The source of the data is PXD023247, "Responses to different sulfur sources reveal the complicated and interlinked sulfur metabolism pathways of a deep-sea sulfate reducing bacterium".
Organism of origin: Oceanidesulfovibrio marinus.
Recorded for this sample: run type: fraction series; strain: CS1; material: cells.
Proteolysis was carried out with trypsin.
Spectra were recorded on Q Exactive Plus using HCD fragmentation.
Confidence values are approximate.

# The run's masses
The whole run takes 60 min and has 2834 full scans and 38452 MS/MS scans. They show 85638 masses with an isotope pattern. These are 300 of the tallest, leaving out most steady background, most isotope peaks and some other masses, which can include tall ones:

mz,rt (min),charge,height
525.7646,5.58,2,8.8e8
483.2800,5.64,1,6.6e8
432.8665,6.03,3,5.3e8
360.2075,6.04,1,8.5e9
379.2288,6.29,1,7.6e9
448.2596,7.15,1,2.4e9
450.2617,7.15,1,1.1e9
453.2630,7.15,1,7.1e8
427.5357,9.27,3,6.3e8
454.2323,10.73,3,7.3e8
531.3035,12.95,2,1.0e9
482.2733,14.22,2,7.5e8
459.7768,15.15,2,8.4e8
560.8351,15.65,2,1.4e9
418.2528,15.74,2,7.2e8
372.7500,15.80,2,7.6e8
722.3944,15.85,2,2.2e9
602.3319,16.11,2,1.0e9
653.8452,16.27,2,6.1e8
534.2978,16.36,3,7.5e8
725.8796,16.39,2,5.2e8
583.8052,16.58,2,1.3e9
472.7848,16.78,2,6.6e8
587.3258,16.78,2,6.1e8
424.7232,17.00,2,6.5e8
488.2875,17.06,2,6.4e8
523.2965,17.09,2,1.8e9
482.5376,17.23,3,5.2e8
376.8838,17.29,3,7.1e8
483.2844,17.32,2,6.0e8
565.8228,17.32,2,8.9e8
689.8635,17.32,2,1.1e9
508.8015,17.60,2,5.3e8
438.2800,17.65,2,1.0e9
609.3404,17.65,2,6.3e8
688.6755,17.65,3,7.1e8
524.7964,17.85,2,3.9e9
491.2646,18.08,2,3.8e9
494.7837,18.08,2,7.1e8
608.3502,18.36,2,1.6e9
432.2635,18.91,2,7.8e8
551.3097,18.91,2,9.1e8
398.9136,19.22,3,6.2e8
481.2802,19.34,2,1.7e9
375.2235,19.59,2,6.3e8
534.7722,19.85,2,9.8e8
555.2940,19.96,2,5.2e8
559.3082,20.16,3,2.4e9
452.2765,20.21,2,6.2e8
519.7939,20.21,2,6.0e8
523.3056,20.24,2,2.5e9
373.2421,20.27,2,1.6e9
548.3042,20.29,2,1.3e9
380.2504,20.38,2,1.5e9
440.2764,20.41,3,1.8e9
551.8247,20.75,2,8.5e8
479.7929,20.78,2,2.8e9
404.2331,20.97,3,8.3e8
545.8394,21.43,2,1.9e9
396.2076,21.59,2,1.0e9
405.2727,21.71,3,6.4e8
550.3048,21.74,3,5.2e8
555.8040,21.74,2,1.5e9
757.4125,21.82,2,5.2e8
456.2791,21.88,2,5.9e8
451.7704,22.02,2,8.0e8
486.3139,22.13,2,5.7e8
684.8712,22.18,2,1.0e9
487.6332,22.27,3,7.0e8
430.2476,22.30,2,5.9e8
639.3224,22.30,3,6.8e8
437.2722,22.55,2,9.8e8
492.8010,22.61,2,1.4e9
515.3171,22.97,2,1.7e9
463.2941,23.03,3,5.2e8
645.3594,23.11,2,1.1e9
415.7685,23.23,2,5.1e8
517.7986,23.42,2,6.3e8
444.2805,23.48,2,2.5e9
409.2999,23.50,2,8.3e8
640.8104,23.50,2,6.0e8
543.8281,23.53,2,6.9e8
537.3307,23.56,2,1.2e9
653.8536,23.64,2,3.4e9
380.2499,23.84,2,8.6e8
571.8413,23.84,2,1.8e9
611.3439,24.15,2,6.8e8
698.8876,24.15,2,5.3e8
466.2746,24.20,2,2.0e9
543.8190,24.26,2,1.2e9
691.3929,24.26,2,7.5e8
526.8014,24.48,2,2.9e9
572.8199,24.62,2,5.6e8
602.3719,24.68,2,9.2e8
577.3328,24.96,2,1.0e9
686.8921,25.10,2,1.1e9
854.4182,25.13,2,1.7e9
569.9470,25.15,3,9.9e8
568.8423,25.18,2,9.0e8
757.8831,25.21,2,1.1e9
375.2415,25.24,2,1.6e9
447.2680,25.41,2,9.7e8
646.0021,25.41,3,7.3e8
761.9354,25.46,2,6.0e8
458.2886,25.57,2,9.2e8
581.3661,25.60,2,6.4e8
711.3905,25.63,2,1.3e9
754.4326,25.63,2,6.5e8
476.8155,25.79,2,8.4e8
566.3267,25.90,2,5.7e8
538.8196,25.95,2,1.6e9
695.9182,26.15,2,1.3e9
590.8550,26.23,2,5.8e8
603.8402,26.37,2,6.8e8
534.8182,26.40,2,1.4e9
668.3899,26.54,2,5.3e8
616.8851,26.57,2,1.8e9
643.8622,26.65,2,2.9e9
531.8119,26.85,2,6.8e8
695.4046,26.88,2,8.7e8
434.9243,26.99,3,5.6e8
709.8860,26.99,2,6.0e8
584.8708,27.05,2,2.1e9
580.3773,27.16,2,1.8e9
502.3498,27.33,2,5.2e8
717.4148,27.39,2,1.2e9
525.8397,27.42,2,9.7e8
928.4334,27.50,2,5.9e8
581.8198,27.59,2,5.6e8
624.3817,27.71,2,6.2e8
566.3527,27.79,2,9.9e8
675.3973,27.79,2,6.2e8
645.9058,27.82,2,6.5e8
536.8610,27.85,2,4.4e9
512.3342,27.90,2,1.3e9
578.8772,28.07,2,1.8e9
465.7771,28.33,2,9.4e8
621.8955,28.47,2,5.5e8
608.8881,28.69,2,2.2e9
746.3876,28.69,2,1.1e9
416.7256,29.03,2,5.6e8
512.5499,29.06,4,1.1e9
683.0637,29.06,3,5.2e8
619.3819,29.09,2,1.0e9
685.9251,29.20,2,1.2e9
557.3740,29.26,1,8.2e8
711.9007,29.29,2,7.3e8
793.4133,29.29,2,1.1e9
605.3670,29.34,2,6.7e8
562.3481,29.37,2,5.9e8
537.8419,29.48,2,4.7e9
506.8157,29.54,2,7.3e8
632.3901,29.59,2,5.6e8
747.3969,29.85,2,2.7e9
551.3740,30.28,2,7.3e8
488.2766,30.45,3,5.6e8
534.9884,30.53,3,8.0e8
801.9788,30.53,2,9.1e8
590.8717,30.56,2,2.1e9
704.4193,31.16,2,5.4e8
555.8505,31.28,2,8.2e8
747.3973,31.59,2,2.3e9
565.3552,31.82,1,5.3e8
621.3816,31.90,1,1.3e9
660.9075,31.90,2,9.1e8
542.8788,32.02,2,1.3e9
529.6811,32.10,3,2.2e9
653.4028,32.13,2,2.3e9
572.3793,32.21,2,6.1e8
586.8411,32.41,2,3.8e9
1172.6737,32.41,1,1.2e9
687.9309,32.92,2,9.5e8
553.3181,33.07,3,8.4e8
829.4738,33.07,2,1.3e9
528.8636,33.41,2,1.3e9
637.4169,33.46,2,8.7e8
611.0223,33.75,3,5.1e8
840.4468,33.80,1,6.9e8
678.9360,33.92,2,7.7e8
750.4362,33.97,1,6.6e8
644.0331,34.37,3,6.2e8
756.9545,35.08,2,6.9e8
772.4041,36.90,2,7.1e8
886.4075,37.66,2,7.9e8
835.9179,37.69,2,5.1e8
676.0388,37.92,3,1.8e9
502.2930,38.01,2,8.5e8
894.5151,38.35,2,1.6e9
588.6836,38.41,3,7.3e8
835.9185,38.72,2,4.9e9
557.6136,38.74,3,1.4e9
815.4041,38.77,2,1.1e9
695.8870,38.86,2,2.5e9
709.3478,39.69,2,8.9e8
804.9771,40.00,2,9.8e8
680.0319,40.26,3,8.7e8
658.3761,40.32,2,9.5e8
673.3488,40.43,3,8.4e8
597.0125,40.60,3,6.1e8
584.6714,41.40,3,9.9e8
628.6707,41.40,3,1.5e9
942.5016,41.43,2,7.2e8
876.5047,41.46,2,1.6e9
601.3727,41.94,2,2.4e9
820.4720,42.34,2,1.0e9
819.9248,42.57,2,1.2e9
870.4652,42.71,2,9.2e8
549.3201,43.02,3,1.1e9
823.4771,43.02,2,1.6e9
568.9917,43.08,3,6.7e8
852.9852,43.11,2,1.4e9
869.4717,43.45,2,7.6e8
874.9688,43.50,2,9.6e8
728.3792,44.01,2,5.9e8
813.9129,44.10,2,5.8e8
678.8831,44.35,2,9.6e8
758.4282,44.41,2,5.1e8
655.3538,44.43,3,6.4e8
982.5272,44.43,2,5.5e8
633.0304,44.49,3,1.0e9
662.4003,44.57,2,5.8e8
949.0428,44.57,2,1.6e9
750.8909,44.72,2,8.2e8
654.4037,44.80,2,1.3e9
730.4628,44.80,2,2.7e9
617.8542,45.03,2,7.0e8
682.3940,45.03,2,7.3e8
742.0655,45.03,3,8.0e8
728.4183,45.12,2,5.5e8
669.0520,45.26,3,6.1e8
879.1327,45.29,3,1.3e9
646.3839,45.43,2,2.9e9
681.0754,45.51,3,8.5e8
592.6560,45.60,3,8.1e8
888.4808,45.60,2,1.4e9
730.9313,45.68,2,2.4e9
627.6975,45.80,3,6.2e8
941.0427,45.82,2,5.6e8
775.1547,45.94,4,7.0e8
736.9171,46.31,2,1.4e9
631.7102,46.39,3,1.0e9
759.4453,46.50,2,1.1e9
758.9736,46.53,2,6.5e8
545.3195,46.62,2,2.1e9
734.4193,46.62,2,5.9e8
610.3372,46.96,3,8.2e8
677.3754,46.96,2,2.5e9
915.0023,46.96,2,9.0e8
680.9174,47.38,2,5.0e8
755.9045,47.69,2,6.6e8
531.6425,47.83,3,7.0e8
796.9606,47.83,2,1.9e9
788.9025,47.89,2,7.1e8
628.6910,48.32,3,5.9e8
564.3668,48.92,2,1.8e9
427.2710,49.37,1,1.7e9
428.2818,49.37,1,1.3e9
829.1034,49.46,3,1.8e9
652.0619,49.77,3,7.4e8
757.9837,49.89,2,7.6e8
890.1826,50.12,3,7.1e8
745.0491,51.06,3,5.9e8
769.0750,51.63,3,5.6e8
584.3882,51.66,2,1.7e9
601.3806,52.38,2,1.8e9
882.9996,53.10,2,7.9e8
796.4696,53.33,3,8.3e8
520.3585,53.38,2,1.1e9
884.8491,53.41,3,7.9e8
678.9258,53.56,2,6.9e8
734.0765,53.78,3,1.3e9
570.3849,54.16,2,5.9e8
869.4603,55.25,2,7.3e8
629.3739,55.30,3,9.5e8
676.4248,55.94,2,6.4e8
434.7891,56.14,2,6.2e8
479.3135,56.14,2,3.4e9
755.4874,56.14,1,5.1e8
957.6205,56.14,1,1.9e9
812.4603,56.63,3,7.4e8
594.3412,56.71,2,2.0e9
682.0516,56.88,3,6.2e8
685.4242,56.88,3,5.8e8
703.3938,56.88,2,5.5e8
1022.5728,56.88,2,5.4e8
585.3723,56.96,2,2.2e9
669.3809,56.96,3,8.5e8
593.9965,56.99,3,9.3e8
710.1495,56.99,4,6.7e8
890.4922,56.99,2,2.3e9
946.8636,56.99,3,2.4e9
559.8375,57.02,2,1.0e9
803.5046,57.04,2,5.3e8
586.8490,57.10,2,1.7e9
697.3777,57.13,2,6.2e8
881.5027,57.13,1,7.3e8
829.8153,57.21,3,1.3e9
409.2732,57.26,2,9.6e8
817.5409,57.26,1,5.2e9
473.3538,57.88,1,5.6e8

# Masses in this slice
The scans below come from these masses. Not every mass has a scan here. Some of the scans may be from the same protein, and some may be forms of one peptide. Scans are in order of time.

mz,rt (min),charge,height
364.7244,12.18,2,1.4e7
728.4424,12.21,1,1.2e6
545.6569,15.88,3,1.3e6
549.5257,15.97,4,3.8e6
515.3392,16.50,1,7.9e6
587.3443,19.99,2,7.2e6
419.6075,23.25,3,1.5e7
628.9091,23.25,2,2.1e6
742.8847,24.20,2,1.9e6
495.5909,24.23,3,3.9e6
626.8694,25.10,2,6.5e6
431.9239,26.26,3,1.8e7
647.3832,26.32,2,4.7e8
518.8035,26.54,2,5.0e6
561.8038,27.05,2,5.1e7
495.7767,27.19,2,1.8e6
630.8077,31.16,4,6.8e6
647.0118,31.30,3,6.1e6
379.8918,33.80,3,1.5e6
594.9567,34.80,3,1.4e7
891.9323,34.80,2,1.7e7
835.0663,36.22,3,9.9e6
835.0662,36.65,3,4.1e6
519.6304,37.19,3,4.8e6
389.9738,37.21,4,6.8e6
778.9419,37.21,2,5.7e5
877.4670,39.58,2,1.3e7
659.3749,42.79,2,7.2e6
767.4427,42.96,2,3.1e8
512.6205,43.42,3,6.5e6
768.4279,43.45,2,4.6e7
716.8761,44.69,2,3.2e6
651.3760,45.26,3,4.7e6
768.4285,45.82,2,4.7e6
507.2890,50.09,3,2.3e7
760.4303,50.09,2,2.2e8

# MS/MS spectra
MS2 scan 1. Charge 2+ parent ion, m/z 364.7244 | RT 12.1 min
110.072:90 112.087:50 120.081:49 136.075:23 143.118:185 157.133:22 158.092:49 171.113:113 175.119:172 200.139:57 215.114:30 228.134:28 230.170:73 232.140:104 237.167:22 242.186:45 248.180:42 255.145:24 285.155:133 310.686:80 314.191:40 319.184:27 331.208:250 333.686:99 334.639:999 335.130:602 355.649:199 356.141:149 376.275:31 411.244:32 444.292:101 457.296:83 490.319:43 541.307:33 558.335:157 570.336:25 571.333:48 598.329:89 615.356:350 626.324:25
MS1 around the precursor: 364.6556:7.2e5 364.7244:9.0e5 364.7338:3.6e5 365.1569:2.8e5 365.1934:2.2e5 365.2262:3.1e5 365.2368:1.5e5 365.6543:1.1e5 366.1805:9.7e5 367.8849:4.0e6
Possible sequences:
* LGNIVGR, probability 0.99
Protein: Phenylacetate--CoA ligase (DQK91_10110, A0A6P1ZHX6)
Peak labels:
- 112.087: immonium R-NH3
- 143.118: a2
- 158.092: y1-NH3
- 171.113: b2
- 175.119: y1
- 215.114: y2-NH3
- 232.140: y2
- 285.155: b3
- 331.208: y3
- 444.292: y4
- 541.307: y5-NH3
- 558.335: y5
- 598.329: y6-NH3
- 615.356: y6

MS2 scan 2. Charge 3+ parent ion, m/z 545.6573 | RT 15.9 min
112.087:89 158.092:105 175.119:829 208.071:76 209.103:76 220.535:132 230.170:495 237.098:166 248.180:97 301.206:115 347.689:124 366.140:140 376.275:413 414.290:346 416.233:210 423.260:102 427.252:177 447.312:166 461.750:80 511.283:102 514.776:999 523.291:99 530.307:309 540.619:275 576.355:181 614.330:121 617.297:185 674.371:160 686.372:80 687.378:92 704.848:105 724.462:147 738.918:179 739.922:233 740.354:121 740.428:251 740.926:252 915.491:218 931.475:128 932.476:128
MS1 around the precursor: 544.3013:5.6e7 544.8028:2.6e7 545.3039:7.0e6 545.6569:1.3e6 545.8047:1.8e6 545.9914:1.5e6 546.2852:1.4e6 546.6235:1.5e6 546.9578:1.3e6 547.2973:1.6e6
Possible sequences:
* (tmt)-EK(tmt)EVDAEK(tmt), probability 0.90
Protein: Sec-independent protein translocase protein TatA (tatA, A0A6P1ZFB4)
Peak labels:
- 230.170: tag ion
- 376.275: y1
- 423.260: b3++
- 530.307: b5++
- 576.355: y3

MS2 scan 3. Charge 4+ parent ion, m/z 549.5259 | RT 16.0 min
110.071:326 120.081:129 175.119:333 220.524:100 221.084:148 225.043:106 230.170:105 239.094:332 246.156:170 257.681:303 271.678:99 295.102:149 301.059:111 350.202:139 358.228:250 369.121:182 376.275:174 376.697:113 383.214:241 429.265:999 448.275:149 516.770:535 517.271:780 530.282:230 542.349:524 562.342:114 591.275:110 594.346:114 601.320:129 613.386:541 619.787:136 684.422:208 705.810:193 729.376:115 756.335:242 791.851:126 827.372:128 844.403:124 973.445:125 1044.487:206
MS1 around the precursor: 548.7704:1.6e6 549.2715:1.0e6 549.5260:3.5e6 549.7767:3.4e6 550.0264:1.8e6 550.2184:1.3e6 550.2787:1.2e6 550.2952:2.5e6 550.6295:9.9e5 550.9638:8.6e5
Possible sequences:
* (tmt)-QAIAATGDGHAEDQAFHAR, probability 0.99
Protein: FadR family transcriptional regulator (E8L03_04115, A0ABX6NED0)
Peak labels:
- 110.071: immonium H
- 120.081: immonium F
- 175.119: y1
- 230.170: tag ion
- 246.156: y2
- 358.228: b1
- 383.214: y3
- 429.265: b2
- 530.282: y4
- 542.349: b3
- 591.275: y10++
- 601.320: y5
- 613.386: b4
- 619.787: y11++
- 684.422: b5
- 705.810: y13++
- 729.376: y6
- 756.335: y14++
- 791.851: y15++
- 827.372: y16++
- 844.403: y7
- 973.445: y8
- 1044.487: y9

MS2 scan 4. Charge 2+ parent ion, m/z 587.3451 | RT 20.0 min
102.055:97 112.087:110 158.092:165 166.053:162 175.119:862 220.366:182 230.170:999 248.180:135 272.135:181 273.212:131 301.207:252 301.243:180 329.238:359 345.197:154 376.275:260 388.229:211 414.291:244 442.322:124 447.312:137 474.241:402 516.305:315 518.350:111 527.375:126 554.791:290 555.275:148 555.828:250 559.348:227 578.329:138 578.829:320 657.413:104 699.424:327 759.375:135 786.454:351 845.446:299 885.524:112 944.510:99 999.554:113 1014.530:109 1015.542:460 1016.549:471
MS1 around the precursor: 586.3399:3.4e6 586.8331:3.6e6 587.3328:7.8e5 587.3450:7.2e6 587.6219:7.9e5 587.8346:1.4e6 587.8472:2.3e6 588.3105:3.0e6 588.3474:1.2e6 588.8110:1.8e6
Possible sequences:
* (tmt)-VLTNEVNR, probability 0.99
Protein: NADH-quinone oxidoreductase subunit D (nuoD, A0ABX6NP24)
Peak labels:
- 102.055: immonium E
- 112.087: immonium R-NH3
- 158.092: y1-NH3
- 175.119: y1
- 230.170: tag ion
- 272.135: y2-NH3
- 301.243: a1
- 329.238: b1
- 388.229: y3
- 442.322: b2
- 578.829: prec-NH3++
- 657.413: b4
- 786.454: b5
- 845.446: y7
- 885.524: b6

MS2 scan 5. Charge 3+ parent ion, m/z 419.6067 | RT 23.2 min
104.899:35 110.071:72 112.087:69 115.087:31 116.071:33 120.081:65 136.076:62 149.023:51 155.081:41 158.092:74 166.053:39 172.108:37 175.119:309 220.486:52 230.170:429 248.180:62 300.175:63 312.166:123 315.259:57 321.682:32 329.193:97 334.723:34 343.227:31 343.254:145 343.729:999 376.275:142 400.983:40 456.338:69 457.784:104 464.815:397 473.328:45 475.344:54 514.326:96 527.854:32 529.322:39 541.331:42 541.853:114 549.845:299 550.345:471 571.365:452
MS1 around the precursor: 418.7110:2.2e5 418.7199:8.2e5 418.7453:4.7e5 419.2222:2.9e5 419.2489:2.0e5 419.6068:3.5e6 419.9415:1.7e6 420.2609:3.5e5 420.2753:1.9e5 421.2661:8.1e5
Possible sequences:
* (tmt)-ILDK(tmt)PGR, probability 0.98
Protein: HD domain-containing protein (DQK91_13795, A0A6P1ZFC5)
Peak labels:
- 112.087: immonium R-NH3
- 155.081: int PG
- 158.092: y1-NH3
- 175.119: y1
- 230.170: tag ion
- 312.166: y3-NH3
- 315.259: a1
- 329.193: y3
- 343.254: b1
- 343.729: y4++
- 456.338: b2
- 457.784: y6++
- 464.815: b4++
- 541.853: b6++
- 571.365: b3

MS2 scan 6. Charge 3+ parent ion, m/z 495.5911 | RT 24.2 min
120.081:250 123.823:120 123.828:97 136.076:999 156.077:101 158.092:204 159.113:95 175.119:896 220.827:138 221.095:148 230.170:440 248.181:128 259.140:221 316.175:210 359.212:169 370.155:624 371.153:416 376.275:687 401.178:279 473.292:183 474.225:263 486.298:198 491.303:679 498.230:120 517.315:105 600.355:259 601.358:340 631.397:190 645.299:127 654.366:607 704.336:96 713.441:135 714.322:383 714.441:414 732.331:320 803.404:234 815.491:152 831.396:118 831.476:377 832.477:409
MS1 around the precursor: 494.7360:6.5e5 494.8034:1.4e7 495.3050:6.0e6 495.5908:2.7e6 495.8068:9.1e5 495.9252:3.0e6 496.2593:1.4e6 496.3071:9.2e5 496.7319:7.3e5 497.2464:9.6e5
Possible sequences:
* RDEPFSVYDK(tmt), probability 0.99
Protein: NADH-quinone oxidoreductase subunit D (nuoD, A0ABX6NP24)
Peak labels:
- 120.081: immonium F
- 136.076: immonium Y
- 230.170: tag ion
- 376.275: y1
- 401.178: b3
- 473.292: y2-H2O
- 491.303: y2
- 498.230: b4
- 645.299: b5
- 654.366: y3
- 704.336: a6
- 714.322: b6-H2O
- 732.331: b6
- 803.404: a7
- 831.396: b7

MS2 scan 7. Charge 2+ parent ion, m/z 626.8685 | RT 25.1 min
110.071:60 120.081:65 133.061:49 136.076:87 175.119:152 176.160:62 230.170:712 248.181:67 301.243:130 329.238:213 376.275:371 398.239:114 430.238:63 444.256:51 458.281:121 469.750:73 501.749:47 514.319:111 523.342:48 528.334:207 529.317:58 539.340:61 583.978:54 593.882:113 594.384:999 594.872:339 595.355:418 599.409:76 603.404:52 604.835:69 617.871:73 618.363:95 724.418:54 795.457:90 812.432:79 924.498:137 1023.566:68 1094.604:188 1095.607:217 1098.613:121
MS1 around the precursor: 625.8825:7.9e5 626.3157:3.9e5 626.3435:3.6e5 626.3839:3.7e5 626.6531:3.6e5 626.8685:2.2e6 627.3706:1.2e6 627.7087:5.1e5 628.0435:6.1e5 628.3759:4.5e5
Possible sequences:
* (tmt)-VEASNFK(tmt), probability 0.99
Protein: Phenylacetate--CoA ligase (DQK91_10110, A0A6P1ZHX6)
Peak labels:
- 120.081: immonium F
- 230.170: tag ion
- 301.243: a1
- 329.238: b1
- 376.275: y1
- 458.281: b2
- 523.342: y2
- 529.317: b3
- 724.418: y4
- 795.457: y5
- 924.498: y6

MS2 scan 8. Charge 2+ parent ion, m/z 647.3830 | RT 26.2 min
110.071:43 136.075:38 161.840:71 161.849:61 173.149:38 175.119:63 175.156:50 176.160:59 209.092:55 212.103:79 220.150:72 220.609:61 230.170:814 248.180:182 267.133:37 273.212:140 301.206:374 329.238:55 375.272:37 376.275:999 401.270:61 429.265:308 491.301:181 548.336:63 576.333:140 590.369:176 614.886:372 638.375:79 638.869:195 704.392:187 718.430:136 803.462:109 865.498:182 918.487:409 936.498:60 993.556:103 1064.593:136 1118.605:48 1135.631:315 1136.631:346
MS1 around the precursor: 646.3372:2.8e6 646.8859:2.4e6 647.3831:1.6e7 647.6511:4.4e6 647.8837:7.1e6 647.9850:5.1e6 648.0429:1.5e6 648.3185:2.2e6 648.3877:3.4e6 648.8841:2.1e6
Possible sequences:
* (tmt)-AQFQVDK(tmt), probability 0.99
Protein: Phenylacetate--CoA ligase (DQK91_10110, A0A6P1ZHX6)
Peak labels:
- 230.170: tag ion
- 273.212: a1
- 301.206: b1
- 376.275: y1
- 401.270: a2
- 429.265: b2
- 491.301: y2
- 548.336: a3
- 576.333: b3
- 590.369: y3
- 638.375: prec-H2O++
- 638.869: prec-NH3++
- 704.392: b4
- 718.430: y4
- 803.462: b5
- 865.498: y5
- 918.487: b6
- 993.556: y6

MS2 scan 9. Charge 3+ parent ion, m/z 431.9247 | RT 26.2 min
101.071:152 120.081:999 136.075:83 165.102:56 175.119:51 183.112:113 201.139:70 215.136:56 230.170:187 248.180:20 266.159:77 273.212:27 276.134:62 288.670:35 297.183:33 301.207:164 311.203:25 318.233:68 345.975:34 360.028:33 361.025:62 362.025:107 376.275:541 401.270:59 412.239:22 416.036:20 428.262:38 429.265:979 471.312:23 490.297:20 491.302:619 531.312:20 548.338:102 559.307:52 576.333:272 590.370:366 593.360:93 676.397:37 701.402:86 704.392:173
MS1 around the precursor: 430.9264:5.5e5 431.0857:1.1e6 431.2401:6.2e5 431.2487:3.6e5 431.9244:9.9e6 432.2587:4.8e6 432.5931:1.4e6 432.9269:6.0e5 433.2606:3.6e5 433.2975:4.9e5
Same neutral mass as scan 8, in a different charge state and at about the same time. Shared peaks include scan 8's b1, b2, b3, b4, y1, y2 and y3.
Possible sequences:
* (tmt)-AQFQVDK(tmt), probability 0.99
Protein: Phenylacetate--CoA ligase (DQK91_10110, A0A6P1ZHX6)
Peak labels:
- 101.071: immonium Q
- 120.081: immonium F
- 230.170: tag ion
- 273.212: a1
- 276.134: int QF
- 301.207: b1
- 376.275: y1
- 401.270: a2
- 412.239: b2-NH3
- 429.265: b2
- 491.302: y2
- 548.338: a3
- 559.307: b3-NH3
- 576.333: b3
- 590.370: y3
- 676.397: a4
- 701.402: y4-NH3
- 704.392: b4

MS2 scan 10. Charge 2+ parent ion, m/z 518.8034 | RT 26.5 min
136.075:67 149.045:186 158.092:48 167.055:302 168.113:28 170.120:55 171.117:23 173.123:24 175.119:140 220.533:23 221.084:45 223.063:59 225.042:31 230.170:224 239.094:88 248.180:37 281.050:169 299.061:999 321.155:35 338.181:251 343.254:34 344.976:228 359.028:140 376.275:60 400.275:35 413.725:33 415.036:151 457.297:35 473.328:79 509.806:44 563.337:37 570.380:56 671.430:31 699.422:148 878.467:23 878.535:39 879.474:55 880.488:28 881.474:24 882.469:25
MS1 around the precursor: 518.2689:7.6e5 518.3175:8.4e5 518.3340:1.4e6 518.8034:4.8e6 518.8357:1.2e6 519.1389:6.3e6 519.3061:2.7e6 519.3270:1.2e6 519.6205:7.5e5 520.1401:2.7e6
Possible sequences:
* (tmt)-GIGLEYR, probability 0.99
Protein: Cytochrome d ubiquinol oxidase subunit II (E8L03_11610, A0ABX6NG06)
Peak labels:
- 136.075: immonium Y
- 158.092: y1-NH3
- 175.119: y1
- 230.170: tag ion
- 321.155: y2-NH3
- 338.181: y2
- 400.275: b2
- 457.297: b3
- 570.380: b4
- 671.430: a5
- 699.422: b5

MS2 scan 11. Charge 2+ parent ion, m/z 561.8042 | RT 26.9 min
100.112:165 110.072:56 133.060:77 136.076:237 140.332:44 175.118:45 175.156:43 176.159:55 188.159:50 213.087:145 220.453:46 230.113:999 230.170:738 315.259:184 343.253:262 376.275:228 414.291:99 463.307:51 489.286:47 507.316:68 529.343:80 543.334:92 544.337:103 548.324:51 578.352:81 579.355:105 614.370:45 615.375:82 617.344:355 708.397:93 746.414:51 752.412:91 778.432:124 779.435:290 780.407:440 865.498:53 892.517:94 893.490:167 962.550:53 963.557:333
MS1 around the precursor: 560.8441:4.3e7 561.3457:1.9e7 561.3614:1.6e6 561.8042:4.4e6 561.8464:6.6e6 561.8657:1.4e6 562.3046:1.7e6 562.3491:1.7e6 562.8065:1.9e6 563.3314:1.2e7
Possible sequences:
* (tmt)-SATQYLPN, probability 0.98
Protein: NADH-quinone oxidoreductase subunit D (nuoD, A0ABX6NP24)
Peak labels:
- 133.060: y1
- 136.076: immonium Y
- 213.087: y2-NH3
- 230.113: y2
- 230.170: tag ion
- 489.286: b3
- 617.344: b4
- 752.412: a5
- 780.407: b5
- 865.498: a6
- 893.490: b6

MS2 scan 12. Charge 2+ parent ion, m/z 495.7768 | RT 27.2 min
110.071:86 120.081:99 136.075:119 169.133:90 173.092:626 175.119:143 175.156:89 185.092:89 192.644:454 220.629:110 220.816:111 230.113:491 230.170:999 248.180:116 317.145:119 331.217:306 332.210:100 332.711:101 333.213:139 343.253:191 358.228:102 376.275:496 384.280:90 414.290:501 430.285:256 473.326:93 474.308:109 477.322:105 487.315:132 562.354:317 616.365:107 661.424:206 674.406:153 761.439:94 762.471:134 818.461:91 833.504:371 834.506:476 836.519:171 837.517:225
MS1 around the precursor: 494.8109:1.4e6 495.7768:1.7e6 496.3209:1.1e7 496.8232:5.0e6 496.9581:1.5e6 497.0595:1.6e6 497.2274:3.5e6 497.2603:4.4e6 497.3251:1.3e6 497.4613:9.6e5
Possible sequences: no reliable match

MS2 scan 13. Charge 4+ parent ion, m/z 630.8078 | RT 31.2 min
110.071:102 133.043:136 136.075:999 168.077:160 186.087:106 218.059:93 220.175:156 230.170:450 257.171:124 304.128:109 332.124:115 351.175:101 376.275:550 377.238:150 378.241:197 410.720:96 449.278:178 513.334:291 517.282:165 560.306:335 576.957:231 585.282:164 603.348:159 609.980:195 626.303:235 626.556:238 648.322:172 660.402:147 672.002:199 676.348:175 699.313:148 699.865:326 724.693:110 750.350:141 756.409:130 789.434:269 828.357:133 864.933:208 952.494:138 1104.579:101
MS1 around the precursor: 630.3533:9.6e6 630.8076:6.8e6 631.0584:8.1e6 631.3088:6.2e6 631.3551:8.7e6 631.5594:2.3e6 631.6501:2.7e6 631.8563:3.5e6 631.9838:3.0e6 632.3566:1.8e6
Possible sequences:
* (tmt)-QGYGTADVGC(cam)IGYEC(cam)FHK(tmt), probability 0.90
Protein: Phenylacetate--CoA ligase (DQK91_10110, A0A6P1ZHX6)
Peak labels:
- 110.071: immonium H
- 133.043: immonium C(cam)
- 136.075: immonium Y
- 218.059: int GC(cam)
- 230.170: tag ion
- 257.171: y2++
- 376.275: y1
- 410.720: y4++
- 513.334: y2
- 560.306: b3-H2O
- 585.282: y7++
- 626.303: prec-H2O++++
- 626.556: prec-NH3++++
- 660.402: y3
- 750.350: y10++

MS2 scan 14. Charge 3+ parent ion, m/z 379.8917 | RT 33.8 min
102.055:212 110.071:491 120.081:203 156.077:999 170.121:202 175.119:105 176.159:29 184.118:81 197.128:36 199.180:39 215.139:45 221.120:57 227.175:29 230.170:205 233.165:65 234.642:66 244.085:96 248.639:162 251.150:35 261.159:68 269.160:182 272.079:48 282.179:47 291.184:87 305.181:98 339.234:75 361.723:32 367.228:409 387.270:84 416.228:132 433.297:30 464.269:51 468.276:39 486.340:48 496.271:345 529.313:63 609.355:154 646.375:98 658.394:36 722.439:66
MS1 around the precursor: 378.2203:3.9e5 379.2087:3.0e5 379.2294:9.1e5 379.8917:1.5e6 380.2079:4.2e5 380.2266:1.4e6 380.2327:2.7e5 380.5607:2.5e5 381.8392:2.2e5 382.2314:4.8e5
Possible sequences:
* (tmt)-HELIFLH, probability 0.99
Protein: Coenzyme A biosynthesis bifunctional protein CoaBC (coaBC, A0A6P1ZKM4)
Peak labels:
- 102.055: immonium E
- 110.071: immonium H
- 120.081: immonium F
- 156.077: y1
- 184.118: b1++
- 199.180: int LI-CO
- 227.175: int LI
- 230.170: tag ion
- 233.165: int IF-CO
- 248.639: b2++
- 251.150: y2-H2O
- 261.159: int IF
- 269.160: y2
- 305.181: b3++
- 339.234: a1
- 361.723: b4++
- 367.228: b1
- 416.228: y3
- 468.276: a2
- 496.271: b2
- 529.313: y4
- 609.355: b3
- 722.439: b4

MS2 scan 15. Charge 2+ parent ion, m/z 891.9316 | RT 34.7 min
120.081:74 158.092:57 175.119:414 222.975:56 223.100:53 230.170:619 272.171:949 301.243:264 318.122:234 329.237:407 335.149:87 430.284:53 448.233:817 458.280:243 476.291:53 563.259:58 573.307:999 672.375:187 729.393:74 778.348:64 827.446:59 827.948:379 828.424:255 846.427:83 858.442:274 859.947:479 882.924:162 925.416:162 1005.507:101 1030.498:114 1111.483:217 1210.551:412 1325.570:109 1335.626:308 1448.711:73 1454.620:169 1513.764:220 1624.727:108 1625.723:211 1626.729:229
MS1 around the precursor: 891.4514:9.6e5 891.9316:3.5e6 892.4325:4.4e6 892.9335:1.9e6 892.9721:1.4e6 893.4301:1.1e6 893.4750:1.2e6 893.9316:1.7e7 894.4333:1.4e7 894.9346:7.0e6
Possible sequences:
* (tmt)-VEDVGEFSQDIC(cam)R, probability 0.99
Protein: NADH-quinone oxidoreductase subunit D (nuoD, A0ABX6NP24)
Peak labels:
- 120.081: immonium F
- 158.092: y1-NH3
- 175.119: y1
- 230.170: tag ion
- 301.243: a1
- 318.122: y2-NH3
- 329.237: b1
- 335.149: y2
- 430.284: a2
- 448.233: y3
- 458.280: b2
- 563.259: y4
- 573.307: b3
- 672.375: b4
- 729.393: b5
- 778.348: y6
- 858.442: b6
- 882.924: prec-H2O++
- 925.416: y7
- 1005.507: b7
- 1111.483: y9
- 1210.551: y10
- 1325.570: y11
- 1335.626: b10
- 1448.711: b11
- 1454.620: y12

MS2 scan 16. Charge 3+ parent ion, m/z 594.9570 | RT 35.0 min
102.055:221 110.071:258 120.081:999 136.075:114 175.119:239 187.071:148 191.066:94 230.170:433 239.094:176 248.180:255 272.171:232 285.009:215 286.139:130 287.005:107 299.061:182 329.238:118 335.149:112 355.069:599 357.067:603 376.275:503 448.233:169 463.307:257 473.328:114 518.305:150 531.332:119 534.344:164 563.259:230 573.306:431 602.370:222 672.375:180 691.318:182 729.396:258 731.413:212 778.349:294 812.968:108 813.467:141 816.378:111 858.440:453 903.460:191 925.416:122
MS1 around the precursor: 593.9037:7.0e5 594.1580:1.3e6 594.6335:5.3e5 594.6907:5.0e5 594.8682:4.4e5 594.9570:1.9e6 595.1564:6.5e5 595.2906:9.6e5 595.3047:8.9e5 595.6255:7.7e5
The same neutral mass as scan 15, at another charge and at about the same time. The peaks in common include scan 15's b5, b6, y1, y2, y3, y4, y6 and y7.
Possible sequences:
* (tmt)-VEDVGEFSQDIC(cam)R, probability 0.99
Protein: NADH-quinone oxidoreductase subunit D (nuoD, A0ABX6NP24)
Peak labels:
- 102.055: immonium E
- 120.081: immonium F
- 175.119: y1
- 230.170: tag ion
- 286.139: int VGE
- 329.238: b1
- 335.149: y2
- 448.233: y3
- 563.259: y4
- 573.306: b3
- 672.375: b4
- 691.318: y5
- 729.396: b5
- 778.349: y6
- 858.440: b6
- 925.416: y7

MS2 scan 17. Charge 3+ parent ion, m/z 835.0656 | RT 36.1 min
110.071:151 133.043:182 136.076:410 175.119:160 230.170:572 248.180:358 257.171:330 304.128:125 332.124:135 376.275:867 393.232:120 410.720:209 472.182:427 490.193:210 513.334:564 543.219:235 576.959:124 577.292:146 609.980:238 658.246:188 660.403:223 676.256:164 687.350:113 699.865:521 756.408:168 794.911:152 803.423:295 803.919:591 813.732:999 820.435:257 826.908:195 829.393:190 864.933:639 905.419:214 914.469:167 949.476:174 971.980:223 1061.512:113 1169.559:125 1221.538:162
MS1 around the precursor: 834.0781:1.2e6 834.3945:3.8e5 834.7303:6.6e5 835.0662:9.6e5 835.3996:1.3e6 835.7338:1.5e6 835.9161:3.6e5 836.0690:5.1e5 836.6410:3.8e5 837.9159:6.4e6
Compared with scan 13, this peptide measures about 17.03 Da lighter. Shared peaks include that scan's y1, y2, y2++, y3 and y4++.
Possible sequences:
* (tmt)-Q(-nh3)GYGTADVGC(cam)IGYEC(cam)FHK(tmt), probability 0.65
* something unlisted, probability 0.35
Protein: Phenylacetate--CoA ligase (DQK91_10110, A0A6P1ZHX6), if the peptide is right
Peak labels:
- 110.071: immonium H
- 133.043: immonium C(cam)
- 136.076: immonium Y
- 230.170: tag ion
- 257.171: y2++
- 376.275: y1
- 410.720: y4++
- 513.334: y2
- 660.403: y3
- 820.435: y4
- 829.393: prec-NH3+++
- 905.419: b7
- 949.476: y5
- 1061.512: b9
- 1169.559: y7
- 1221.538: b10

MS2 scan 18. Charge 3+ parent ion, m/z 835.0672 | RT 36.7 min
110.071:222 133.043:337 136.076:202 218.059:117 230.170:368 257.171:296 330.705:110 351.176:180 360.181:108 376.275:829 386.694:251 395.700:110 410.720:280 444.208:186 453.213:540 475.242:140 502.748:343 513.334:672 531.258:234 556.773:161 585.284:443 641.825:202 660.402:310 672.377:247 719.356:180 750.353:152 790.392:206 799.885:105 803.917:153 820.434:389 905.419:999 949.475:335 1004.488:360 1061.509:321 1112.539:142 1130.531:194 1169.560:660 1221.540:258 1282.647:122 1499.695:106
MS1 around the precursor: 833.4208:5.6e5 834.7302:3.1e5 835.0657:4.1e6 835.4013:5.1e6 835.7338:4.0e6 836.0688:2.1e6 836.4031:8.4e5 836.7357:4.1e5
Against scan 13, the neutral mass is about 17.02 Da lighter. Shared peaks include scan 13's y1, y2, y2++, y3, y4++, y7++ and y10++.
Possible sequences:
* (tmt)-Q(-nh3)GYGTADVGC(cam)IGYEC(cam)FHK(tmt), probability 0.70
* something unlisted, probability 0.30
Protein: Phenylacetate--CoA ligase (DQK91_10110, A0A6P1ZHX6), if the peptide is right
Peak labels:
- 110.071: immonium H
- 133.043: immonium C(cam)
- 136.076: immonium Y
- 218.059: int GC(cam)
- 230.170: tag ion
- 257.171: y2++
- 330.705: y3++
- 376.275: y1
- 410.720: y4++
- 475.242: y5++
- 513.334: y2
- 556.773: y6++
- 585.284: y7++
- 641.825: y8++
- 660.402: y3
- 719.356: b5
- 750.353: y10++
- 790.392: b6
- 799.885: y11++
- 820.434: y4
- 905.419: b7
- 949.475: y5
- 1004.488: b8
- 1061.509: b9
- 1112.539: y6
- 1169.560: y7
- 1221.540: b10
- 1282.647: y8
- 1499.695: y10

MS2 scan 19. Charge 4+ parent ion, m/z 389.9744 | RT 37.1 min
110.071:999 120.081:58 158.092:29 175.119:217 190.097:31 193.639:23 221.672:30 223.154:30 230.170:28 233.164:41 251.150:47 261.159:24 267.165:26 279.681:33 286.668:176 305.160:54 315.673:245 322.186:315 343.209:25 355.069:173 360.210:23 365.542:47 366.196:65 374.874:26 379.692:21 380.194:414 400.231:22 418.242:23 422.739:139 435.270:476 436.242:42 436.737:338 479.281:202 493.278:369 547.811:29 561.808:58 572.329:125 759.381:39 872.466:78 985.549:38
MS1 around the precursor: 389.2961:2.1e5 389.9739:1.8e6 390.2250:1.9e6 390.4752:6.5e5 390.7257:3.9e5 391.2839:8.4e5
Possible sequences:
* (tmt)-REDELLHLFR, probability 0.99
Protein: Phenylacetate--CoA ligase (DQK91_10110, A0A6P1ZHX6)
Peak labels:
- 110.071: immonium H
- 120.081: immonium F
- 158.092: y1-NH3
- 175.119: y1
- 193.639: b1++
- 223.154: int LH-CO
- 230.170: tag ion
- 233.164: int LF-CO
- 251.150: int LH
- 261.159: int LF
- 286.668: y4++
- 305.160: y2-NH3
- 315.673: b3++
- 322.186: y2
- 343.209: y5++
- 374.874: b7+++
- 380.194: b4++
- 418.242: y3-NH3
- 435.270: y3
- 436.737: b5++
- 493.278: b6++
- 561.808: b7++
- 572.329: y4
- 759.381: b4
- 872.466: b5
- 985.549: b6

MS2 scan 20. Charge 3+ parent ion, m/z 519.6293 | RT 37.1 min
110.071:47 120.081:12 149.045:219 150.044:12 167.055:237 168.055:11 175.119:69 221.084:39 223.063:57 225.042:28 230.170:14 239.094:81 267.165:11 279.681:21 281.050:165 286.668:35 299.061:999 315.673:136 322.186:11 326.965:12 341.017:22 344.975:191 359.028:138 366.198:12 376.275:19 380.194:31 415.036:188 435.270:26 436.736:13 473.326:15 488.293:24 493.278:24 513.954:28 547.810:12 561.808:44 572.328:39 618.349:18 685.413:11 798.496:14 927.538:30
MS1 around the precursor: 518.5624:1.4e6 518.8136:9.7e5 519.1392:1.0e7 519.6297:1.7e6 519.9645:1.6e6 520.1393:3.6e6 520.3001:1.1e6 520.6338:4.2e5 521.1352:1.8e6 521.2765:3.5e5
Same neutral mass as scan 19, in a different charge state and at about the same time. The peaks in common include that scan's b5++, b6++, b7++, y1, y2, y3, y4 and y4++.
Possible sequences:
* (tmt)-REDELLHLFR, probability 0.99
Protein: Phenylacetate--CoA ligase (DQK91_10110, A0A6P1ZHX6)
Peak labels:
- 110.071: immonium H
- 120.081: immonium F
- 175.119: y1
- 230.170: tag ion
- 286.668: y4++
- 315.673: b3++
- 322.186: y2
- 380.194: b4++
- 435.270: y3
- 436.736: b5++
- 493.278: b6++
- 513.954: prec-NH3+++
- 561.808: b7++
- 572.328: y4
- 618.349: b8++
- 685.413: y5
- 798.496: y6
- 927.538: y7

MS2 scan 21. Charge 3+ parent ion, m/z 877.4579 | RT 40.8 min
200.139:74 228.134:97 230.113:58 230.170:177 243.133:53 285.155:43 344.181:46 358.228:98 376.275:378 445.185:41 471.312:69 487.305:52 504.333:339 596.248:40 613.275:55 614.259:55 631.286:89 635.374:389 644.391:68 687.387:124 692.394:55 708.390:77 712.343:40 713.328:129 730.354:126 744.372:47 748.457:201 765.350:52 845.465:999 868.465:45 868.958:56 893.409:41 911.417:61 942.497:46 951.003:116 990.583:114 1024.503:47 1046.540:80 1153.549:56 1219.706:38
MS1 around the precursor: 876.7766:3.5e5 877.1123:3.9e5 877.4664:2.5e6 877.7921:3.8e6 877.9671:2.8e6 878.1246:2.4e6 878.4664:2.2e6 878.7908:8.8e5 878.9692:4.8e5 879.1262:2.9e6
Possible sequences:
* NLGC(cam)SVVPSGPGNTATQIEIMQK(tmt), probability 0.99
Protein: Phenylacetate--CoA ligase (DQK91_10110, A0A6P1ZHX6)
Peak labels:
- 200.139: a2
- 228.134: b2
- 230.113: int TQ
- 230.170: tag ion
- 243.133: int IE
- 285.155: b3
- 376.275: y1
- 445.185: b4
- 487.305: y2-NH3
- 504.333: y2
- 613.275: b6-H2O
- 614.259: b6-NH3
- 631.286: b6
- 635.374: y3
- 687.387: y10-H2O++
- 712.343: b7-H2O
- 713.328: b7-NH3
- 730.354: b7
- 748.457: y4
- 942.497: y16-NH3++
- 951.003: y16++
- 990.583: y6

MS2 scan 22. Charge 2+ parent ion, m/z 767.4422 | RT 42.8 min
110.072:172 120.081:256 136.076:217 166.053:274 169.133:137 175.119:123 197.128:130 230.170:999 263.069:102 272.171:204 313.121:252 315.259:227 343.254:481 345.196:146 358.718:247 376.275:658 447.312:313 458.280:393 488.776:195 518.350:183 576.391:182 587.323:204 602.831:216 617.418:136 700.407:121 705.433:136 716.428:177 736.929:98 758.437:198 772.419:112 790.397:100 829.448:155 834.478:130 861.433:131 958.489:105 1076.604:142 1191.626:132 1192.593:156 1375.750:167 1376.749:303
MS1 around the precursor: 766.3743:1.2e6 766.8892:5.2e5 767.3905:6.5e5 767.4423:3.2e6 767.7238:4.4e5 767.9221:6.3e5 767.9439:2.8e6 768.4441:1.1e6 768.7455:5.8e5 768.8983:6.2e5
Possible sequences:
* (tmt)-IDEIEESLK(tmt), probability 0.99
Protein: NADH-quinone oxidoreductase subunit D (nuoD, A0ABX6NP24)
Peak labels:
- 230.170: tag ion
- 315.259: a1
- 343.254: b1
- 376.275: y1
- 458.280: b2
- 576.391: y3
- 587.323: b3
- 700.407: b4
- 705.433: y4
- 758.437: prec-H2O++
- 829.448: b5
- 834.478: y5
- 958.489: b6
- 1076.604: y7
- 1191.626: y8

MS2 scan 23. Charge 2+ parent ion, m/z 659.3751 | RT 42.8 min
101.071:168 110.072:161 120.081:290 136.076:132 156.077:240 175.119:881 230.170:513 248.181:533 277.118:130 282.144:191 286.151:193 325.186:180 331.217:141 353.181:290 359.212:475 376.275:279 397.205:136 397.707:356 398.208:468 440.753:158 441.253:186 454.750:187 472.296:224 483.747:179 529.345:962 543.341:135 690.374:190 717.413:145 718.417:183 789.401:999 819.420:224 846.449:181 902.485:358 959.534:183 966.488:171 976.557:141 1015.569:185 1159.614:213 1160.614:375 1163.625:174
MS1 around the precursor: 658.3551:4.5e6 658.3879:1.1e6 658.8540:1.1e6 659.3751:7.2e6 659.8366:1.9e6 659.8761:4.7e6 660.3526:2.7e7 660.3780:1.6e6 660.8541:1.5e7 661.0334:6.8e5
Possible sequences:
* (tmt)-EIAMDLLQR, probability 0.99
Protein: NADH-quinone oxidoreductase subunit D (nuoD, A0ABX6NP24)
Peak labels:
- 101.071: immonium Q
- 175.119: y1
- 230.170: tag ion
- 286.151: y2-NH3
- 331.217: a1
- 359.212: b1
- 472.296: b2
- 529.345: y4
- 789.401: b5
- 846.449: y7
- 902.485: b6
- 959.534: y8
- 1015.569: b7

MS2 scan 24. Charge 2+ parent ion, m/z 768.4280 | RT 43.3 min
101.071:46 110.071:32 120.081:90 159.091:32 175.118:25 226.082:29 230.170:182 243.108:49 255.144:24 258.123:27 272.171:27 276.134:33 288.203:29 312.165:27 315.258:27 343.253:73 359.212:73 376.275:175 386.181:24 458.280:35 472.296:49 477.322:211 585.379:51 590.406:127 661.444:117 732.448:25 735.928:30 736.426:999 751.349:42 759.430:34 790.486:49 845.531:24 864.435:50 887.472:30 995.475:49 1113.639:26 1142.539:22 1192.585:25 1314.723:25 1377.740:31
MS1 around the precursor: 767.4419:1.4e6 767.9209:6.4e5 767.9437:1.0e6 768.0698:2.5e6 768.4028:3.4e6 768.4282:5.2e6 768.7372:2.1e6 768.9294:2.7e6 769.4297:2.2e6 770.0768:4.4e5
Possible sequences:
* (tmt)-ELIFLQSM(ox)GPR, probability 0.90
Protein: Phenylacetate--CoA ligase (DQK91_10110, A0A6P1ZHX6)
Peak labels:
- 101.071: immonium Q
- 120.081: immonium F
- 175.118: y1
- 230.170: tag ion
- 255.144: y2-NH3
- 272.171: y2
- 312.165: y3-NH3
- 359.212: b1
- 472.296: b2
- 585.379: b3
- 732.448: b4
- 736.426: prec-CH4SO++
- 845.531: b5
- 887.472: y8-CH4SO
- 1113.639: y10-CH4SO

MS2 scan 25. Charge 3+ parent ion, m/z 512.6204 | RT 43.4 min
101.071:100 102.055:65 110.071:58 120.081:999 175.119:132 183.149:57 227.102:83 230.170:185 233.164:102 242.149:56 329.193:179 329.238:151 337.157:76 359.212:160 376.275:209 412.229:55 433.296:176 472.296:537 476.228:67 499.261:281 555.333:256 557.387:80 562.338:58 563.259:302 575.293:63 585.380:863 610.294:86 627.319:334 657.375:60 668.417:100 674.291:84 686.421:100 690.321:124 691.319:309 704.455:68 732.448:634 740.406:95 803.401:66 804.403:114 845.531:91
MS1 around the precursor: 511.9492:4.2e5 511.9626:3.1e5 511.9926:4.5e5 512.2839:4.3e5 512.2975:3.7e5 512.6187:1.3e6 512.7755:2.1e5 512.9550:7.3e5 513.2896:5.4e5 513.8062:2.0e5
Same neutral mass as scan 24, at another charge and at about the same time. The peaks in common include scan 24's b1, b2, b3, b4, b5 and y1.
Possible sequences:
* (tmt)-ELIFLQSM(ox)GPR, probability 0.99
Protein: Phenylacetate--CoA ligase (DQK91_10110, A0A6P1ZHX6)
Peak labels:
- 101.071: immonium Q
- 102.055: immonium E
- 120.081: immonium F
- 175.119: y1
- 230.170: tag ion
- 242.149: int LQ
- 329.193: y3
- 337.157: y6-H2O++
- 359.212: b1
- 412.229: y4-CH4SO
- 472.296: b2
- 476.228: y4
- 499.261: y5-CH4SO
- 557.387: a3
- 563.259: y5
- 585.380: b3
- 627.319: y6-CH4SO
- 674.291: y6-NH3
- 691.319: y6
- 704.455: a4
- 732.448: b4
- 740.406: y7-CH4SO
- 804.403: y7
- 845.531: b5

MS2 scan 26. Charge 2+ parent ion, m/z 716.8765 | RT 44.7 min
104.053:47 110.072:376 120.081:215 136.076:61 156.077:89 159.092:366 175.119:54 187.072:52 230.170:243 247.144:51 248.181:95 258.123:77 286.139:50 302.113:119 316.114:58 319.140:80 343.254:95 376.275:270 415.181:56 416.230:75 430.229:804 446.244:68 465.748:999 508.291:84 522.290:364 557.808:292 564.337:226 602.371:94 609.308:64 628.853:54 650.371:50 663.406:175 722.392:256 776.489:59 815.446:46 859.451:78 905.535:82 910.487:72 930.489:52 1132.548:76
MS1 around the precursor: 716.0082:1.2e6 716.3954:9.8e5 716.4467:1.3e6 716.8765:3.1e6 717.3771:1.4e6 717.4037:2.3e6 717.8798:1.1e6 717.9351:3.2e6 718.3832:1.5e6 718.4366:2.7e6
Possible sequences:
* (tmt)-TDYLHALAWN, probability 0.99
Protein: NADH-quinone oxidoreductase subunit D (nuoD, A0ABX6NP24)
Peak labels:
- 110.072: immonium H
- 136.076: immonium Y
- 159.092: immonium W
- 230.170: tag ion
- 258.123: int AW
- 302.113: y2-NH3
- 319.140: y2
- 430.229: b5++
- 446.244: b2
- 465.748: b6++
- 522.290: b7++
- 557.808: b8++
- 609.308: b3
- 722.392: b4
- 859.451: b5
- 930.489: b6

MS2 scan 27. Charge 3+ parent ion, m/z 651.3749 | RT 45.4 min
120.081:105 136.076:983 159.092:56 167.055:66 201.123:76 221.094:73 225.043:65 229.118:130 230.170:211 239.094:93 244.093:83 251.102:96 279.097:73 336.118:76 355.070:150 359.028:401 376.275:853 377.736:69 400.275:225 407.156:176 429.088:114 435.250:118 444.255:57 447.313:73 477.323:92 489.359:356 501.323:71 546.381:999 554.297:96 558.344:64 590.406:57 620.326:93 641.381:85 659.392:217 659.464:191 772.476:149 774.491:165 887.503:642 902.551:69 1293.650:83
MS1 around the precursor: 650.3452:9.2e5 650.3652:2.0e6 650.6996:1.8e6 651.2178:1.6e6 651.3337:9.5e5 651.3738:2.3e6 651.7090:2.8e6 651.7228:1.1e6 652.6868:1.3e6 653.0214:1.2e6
Possible sequences: no peptide assigned

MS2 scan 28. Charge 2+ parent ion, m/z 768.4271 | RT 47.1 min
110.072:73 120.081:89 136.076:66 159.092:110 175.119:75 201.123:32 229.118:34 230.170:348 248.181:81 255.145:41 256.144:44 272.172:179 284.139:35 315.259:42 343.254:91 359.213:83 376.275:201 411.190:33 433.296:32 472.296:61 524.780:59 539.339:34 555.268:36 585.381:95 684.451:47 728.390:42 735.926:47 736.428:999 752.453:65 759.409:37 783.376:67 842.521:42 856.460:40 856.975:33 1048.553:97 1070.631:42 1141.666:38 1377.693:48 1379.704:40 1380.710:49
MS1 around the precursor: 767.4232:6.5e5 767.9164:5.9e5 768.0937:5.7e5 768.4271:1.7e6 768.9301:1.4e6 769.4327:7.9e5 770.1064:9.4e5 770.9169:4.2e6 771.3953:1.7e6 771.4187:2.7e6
The same neutral mass as scan 25, in a different charge state, but 4 min later. Recurring here: that scan's b1, b2, b3 and y1.
Possible sequences:
* (tmt)-ELIFLQSM(ox)GPR, probability 0.99
Protein: Phenylacetate--CoA ligase (DQK91_10110, A0A6P1ZHX6)
Peak labels:
- 120.081: immonium F
- 175.119: y1
- 230.170: tag ion
- 255.145: y2-NH3
- 272.172: y2
- 359.213: b1
- 472.296: b2
- 585.381: b3
- 736.428: prec-CH4SO++

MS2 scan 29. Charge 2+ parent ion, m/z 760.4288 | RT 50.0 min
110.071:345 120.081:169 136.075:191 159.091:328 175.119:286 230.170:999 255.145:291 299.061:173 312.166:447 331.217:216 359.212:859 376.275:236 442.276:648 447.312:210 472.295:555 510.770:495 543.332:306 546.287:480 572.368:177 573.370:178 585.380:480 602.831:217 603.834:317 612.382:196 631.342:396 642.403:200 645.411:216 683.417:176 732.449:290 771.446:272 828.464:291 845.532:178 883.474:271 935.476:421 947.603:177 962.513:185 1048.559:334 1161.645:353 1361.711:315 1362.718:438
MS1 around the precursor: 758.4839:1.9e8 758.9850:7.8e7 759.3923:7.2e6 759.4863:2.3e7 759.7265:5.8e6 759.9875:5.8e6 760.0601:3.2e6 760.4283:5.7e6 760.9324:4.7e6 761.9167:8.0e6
Against scan 25, the neutral mass is about 16.00 Da lighter. Shared peaks include that scan's b1, b2, b3, b4, b5 and y1.
Possible sequences:
* (tmt)-ELIFLQSMGPR, probability 0.99
Protein: Phenylacetate--CoA ligase (DQK91_10110, A0A6P1ZHX6)
Peak labels:
- 120.081: immonium F
- 175.119: y1
- 230.170: tag ion
- 255.145: y2-NH3
- 312.166: y3-NH3
- 331.217: a1
- 359.212: b1
- 472.295: b2
- 585.380: b3
- 732.449: b4
- 845.532: b5
- 935.476: y8
- 1048.559: y9
- 1161.645: y10
Apparently also in the isolation window: (tmt)-VVDVEGPM(ox)GWDYAAVPLGR [z=3] - y4 442.276, b3 543.332, y6 612.382, b4 642.403, y7 683.417, b5 771.446, b6 828.464

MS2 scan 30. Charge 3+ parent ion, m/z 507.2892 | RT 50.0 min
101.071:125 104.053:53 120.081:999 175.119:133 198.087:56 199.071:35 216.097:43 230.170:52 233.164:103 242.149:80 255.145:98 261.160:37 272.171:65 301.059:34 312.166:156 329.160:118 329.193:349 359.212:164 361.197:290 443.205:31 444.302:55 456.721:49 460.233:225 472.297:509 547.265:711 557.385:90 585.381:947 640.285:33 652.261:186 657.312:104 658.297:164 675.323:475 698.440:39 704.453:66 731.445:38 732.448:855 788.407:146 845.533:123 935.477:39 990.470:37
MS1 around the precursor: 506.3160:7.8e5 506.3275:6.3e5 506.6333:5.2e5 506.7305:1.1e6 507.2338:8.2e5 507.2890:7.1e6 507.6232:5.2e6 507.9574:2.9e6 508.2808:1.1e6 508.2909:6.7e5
The same neutral mass as scan 29, in a different charge state and at about the same time. The peaks in common include scan 29's b1, b2, b3, b4, b5, y1 and y8.
Possible sequences:
* (tmt)-ELIFLQSMGPR, probability 0.99
Protein: Phenylacetate--CoA ligase (DQK91_10110, A0A6P1ZHX6)
Peak labels:
- 101.071: immonium Q
- 104.053: immonium M
- 120.081: immonium F
- 175.119: y1
- 198.087: int QS-H2O
- 216.097: int QS
- 230.170: tag ion
- 233.164: int IF-CO
- 242.149: int LQ
- 255.145: y2-NH3
- 261.160: int IF
- 272.171: y2
- 312.166: y3-NH3
- 329.160: y6-H2O++
- 329.193: y3
- 359.212: b1
- 443.205: y4-NH3
- 444.302: a2
- 460.233: y4
- 472.297: b2
- 547.265: y5
- 557.385: a3
- 585.381: b3
- 657.312: y6-H2O
- 658.297: y6-NH3
- 675.323: y6
- 704.453: a4
- 732.448: b4
- 788.407: y7
- 845.533: b5
- 935.477: y8

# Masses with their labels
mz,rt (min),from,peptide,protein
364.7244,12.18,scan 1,LGNIVGR,Phenylacetate--CoA ligase (A0A6P1ZHX6)
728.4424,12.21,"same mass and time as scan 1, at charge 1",LGNIVGR,Phenylacetate--CoA ligase (A0A6P1ZHX6)
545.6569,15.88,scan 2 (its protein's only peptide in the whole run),(tmt)-EK(tmt)EVDAEK(tmt),tatA (rests on one peptide)
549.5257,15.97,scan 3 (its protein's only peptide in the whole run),(tmt)-QAIAATGDGHAEDQAFHAR,FadR family transcriptional regulator (A0ABX6NED0) (rests on one peptide)
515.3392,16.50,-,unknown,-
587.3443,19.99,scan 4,(tmt)-VLTNEVNR,nuoD
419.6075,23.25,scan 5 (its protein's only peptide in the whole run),(tmt)-ILDK(tmt)PGR,HD domain-containing protein (A0A6P1ZFC5) (rests on one peptide)
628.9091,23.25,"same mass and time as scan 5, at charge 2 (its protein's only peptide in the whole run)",(tmt)-ILDK(tmt)PGR,HD domain-containing protein (A0A6P1ZFC5) (rests on one peptide)
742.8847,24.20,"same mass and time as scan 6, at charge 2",RDEPFSVYDK(tmt),nuoD
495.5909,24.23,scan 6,RDEPFSVYDK(tmt),nuoD
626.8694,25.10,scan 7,(tmt)-VEASNFK(tmt),Phenylacetate--CoA ligase (A0A6P1ZHX6)
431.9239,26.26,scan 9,(tmt)-AQFQVDK(tmt),Phenylacetate--CoA ligase (A0A6P1ZHX6)
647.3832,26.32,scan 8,(tmt)-AQFQVDK(tmt),Phenylacetate--CoA ligase (A0A6P1ZHX6)
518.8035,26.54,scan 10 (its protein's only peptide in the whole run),(tmt)-GIGLEYR,Cytochrome d ubiquinol oxidase subunit II (A0ABX6NG06) (rests on one peptide)
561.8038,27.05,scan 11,(tmt)-SATQYLPN,nuoD
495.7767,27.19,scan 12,unknown,-
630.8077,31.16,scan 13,(tmt)-QGYGTADVGC(cam)IGYEC(cam)FHK(tmt),Phenylacetate--CoA ligase (A0A6P1ZHX6)
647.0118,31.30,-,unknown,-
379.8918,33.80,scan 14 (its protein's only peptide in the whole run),(tmt)-HELIFLH,coaBC (rests on one peptide)
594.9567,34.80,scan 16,(tmt)-VEDVGEFSQDIC(cam)R,nuoD
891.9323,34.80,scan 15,(tmt)-VEDVGEFSQDIC(cam)R,nuoD
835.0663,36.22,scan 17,(tmt)-Q(-nh3)GYGTADVGC(cam)IGYEC(cam)FHK(tmt) (uncertain),"Phenylacetate--CoA ligase (A0A6P1ZHX6), if the peptide is right"
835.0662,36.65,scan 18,(tmt)-Q(-nh3)GYGTADVGC(cam)IGYEC(cam)FHK(tmt) (uncertain),"Phenylacetate--CoA ligase (A0A6P1ZHX6), if the peptide is right"
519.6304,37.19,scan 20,(tmt)-REDELLHLFR,Phenylacetate--CoA ligase (A0A6P1ZHX6)
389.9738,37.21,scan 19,(tmt)-REDELLHLFR,Phenylacetate--CoA ligase (A0A6P1ZHX6)
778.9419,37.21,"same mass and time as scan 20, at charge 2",(tmt)-REDELLHLFR,Phenylacetate--CoA ligase (A0A6P1ZHX6)
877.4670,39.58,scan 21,NLGC(cam)SVVPSGPGNTATQIEIMQK(tmt),Phenylacetate--CoA ligase (A0A6P1ZHX6)
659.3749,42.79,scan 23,(tmt)-EIAMDLLQR,nuoD
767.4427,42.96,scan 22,(tmt)-IDEIEESLK(tmt),nuoD
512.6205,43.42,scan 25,(tmt)-ELIFLQSM(ox)GPR,Phenylacetate--CoA ligase (A0A6P1ZHX6)
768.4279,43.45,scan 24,(tmt)-ELIFLQSM(ox)GPR,Phenylacetate--CoA ligase (A0A6P1ZHX6)
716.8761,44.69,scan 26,(tmt)-TDYLHALAWN,nuoD
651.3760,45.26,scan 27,unknown,-
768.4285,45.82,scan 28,(tmt)-ELIFLQSM(ox)GPR,Phenylacetate--CoA ligase (A0A6P1ZHX6)
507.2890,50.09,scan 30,(tmt)-ELIFLQSMGPR,Phenylacetate--CoA ligase (A0A6P1ZHX6)
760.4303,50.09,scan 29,(tmt)-ELIFLQSMGPR,Phenylacetate--CoA ligase (A0A6P1ZHX6)

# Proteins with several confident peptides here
- Scans 1, 7, 8, 9, 13, 19, 20, 21, 24, 25, 28, 29 and 30: 7 peptides of Phenylacetate--CoA ligase (DQK91_10110, A0A6P1ZHX6). These scans cover residues 51-57, 74-84, 155-177, 238-255, 321-327 and 374-390 of its 421 residues. Scans 17 and 18 may belong here too.
- Scans 4, 6, 11, 15, 16, 22, 23 and 26: 7 peptides of NADH-quinone oxidoreductase subunit D (nuoD, A0ABX6NP24). These scans cover residues 92-99, 103-112, 136-143, 172-180, 236-248, 268-277 and 298-306 of its 406 residues.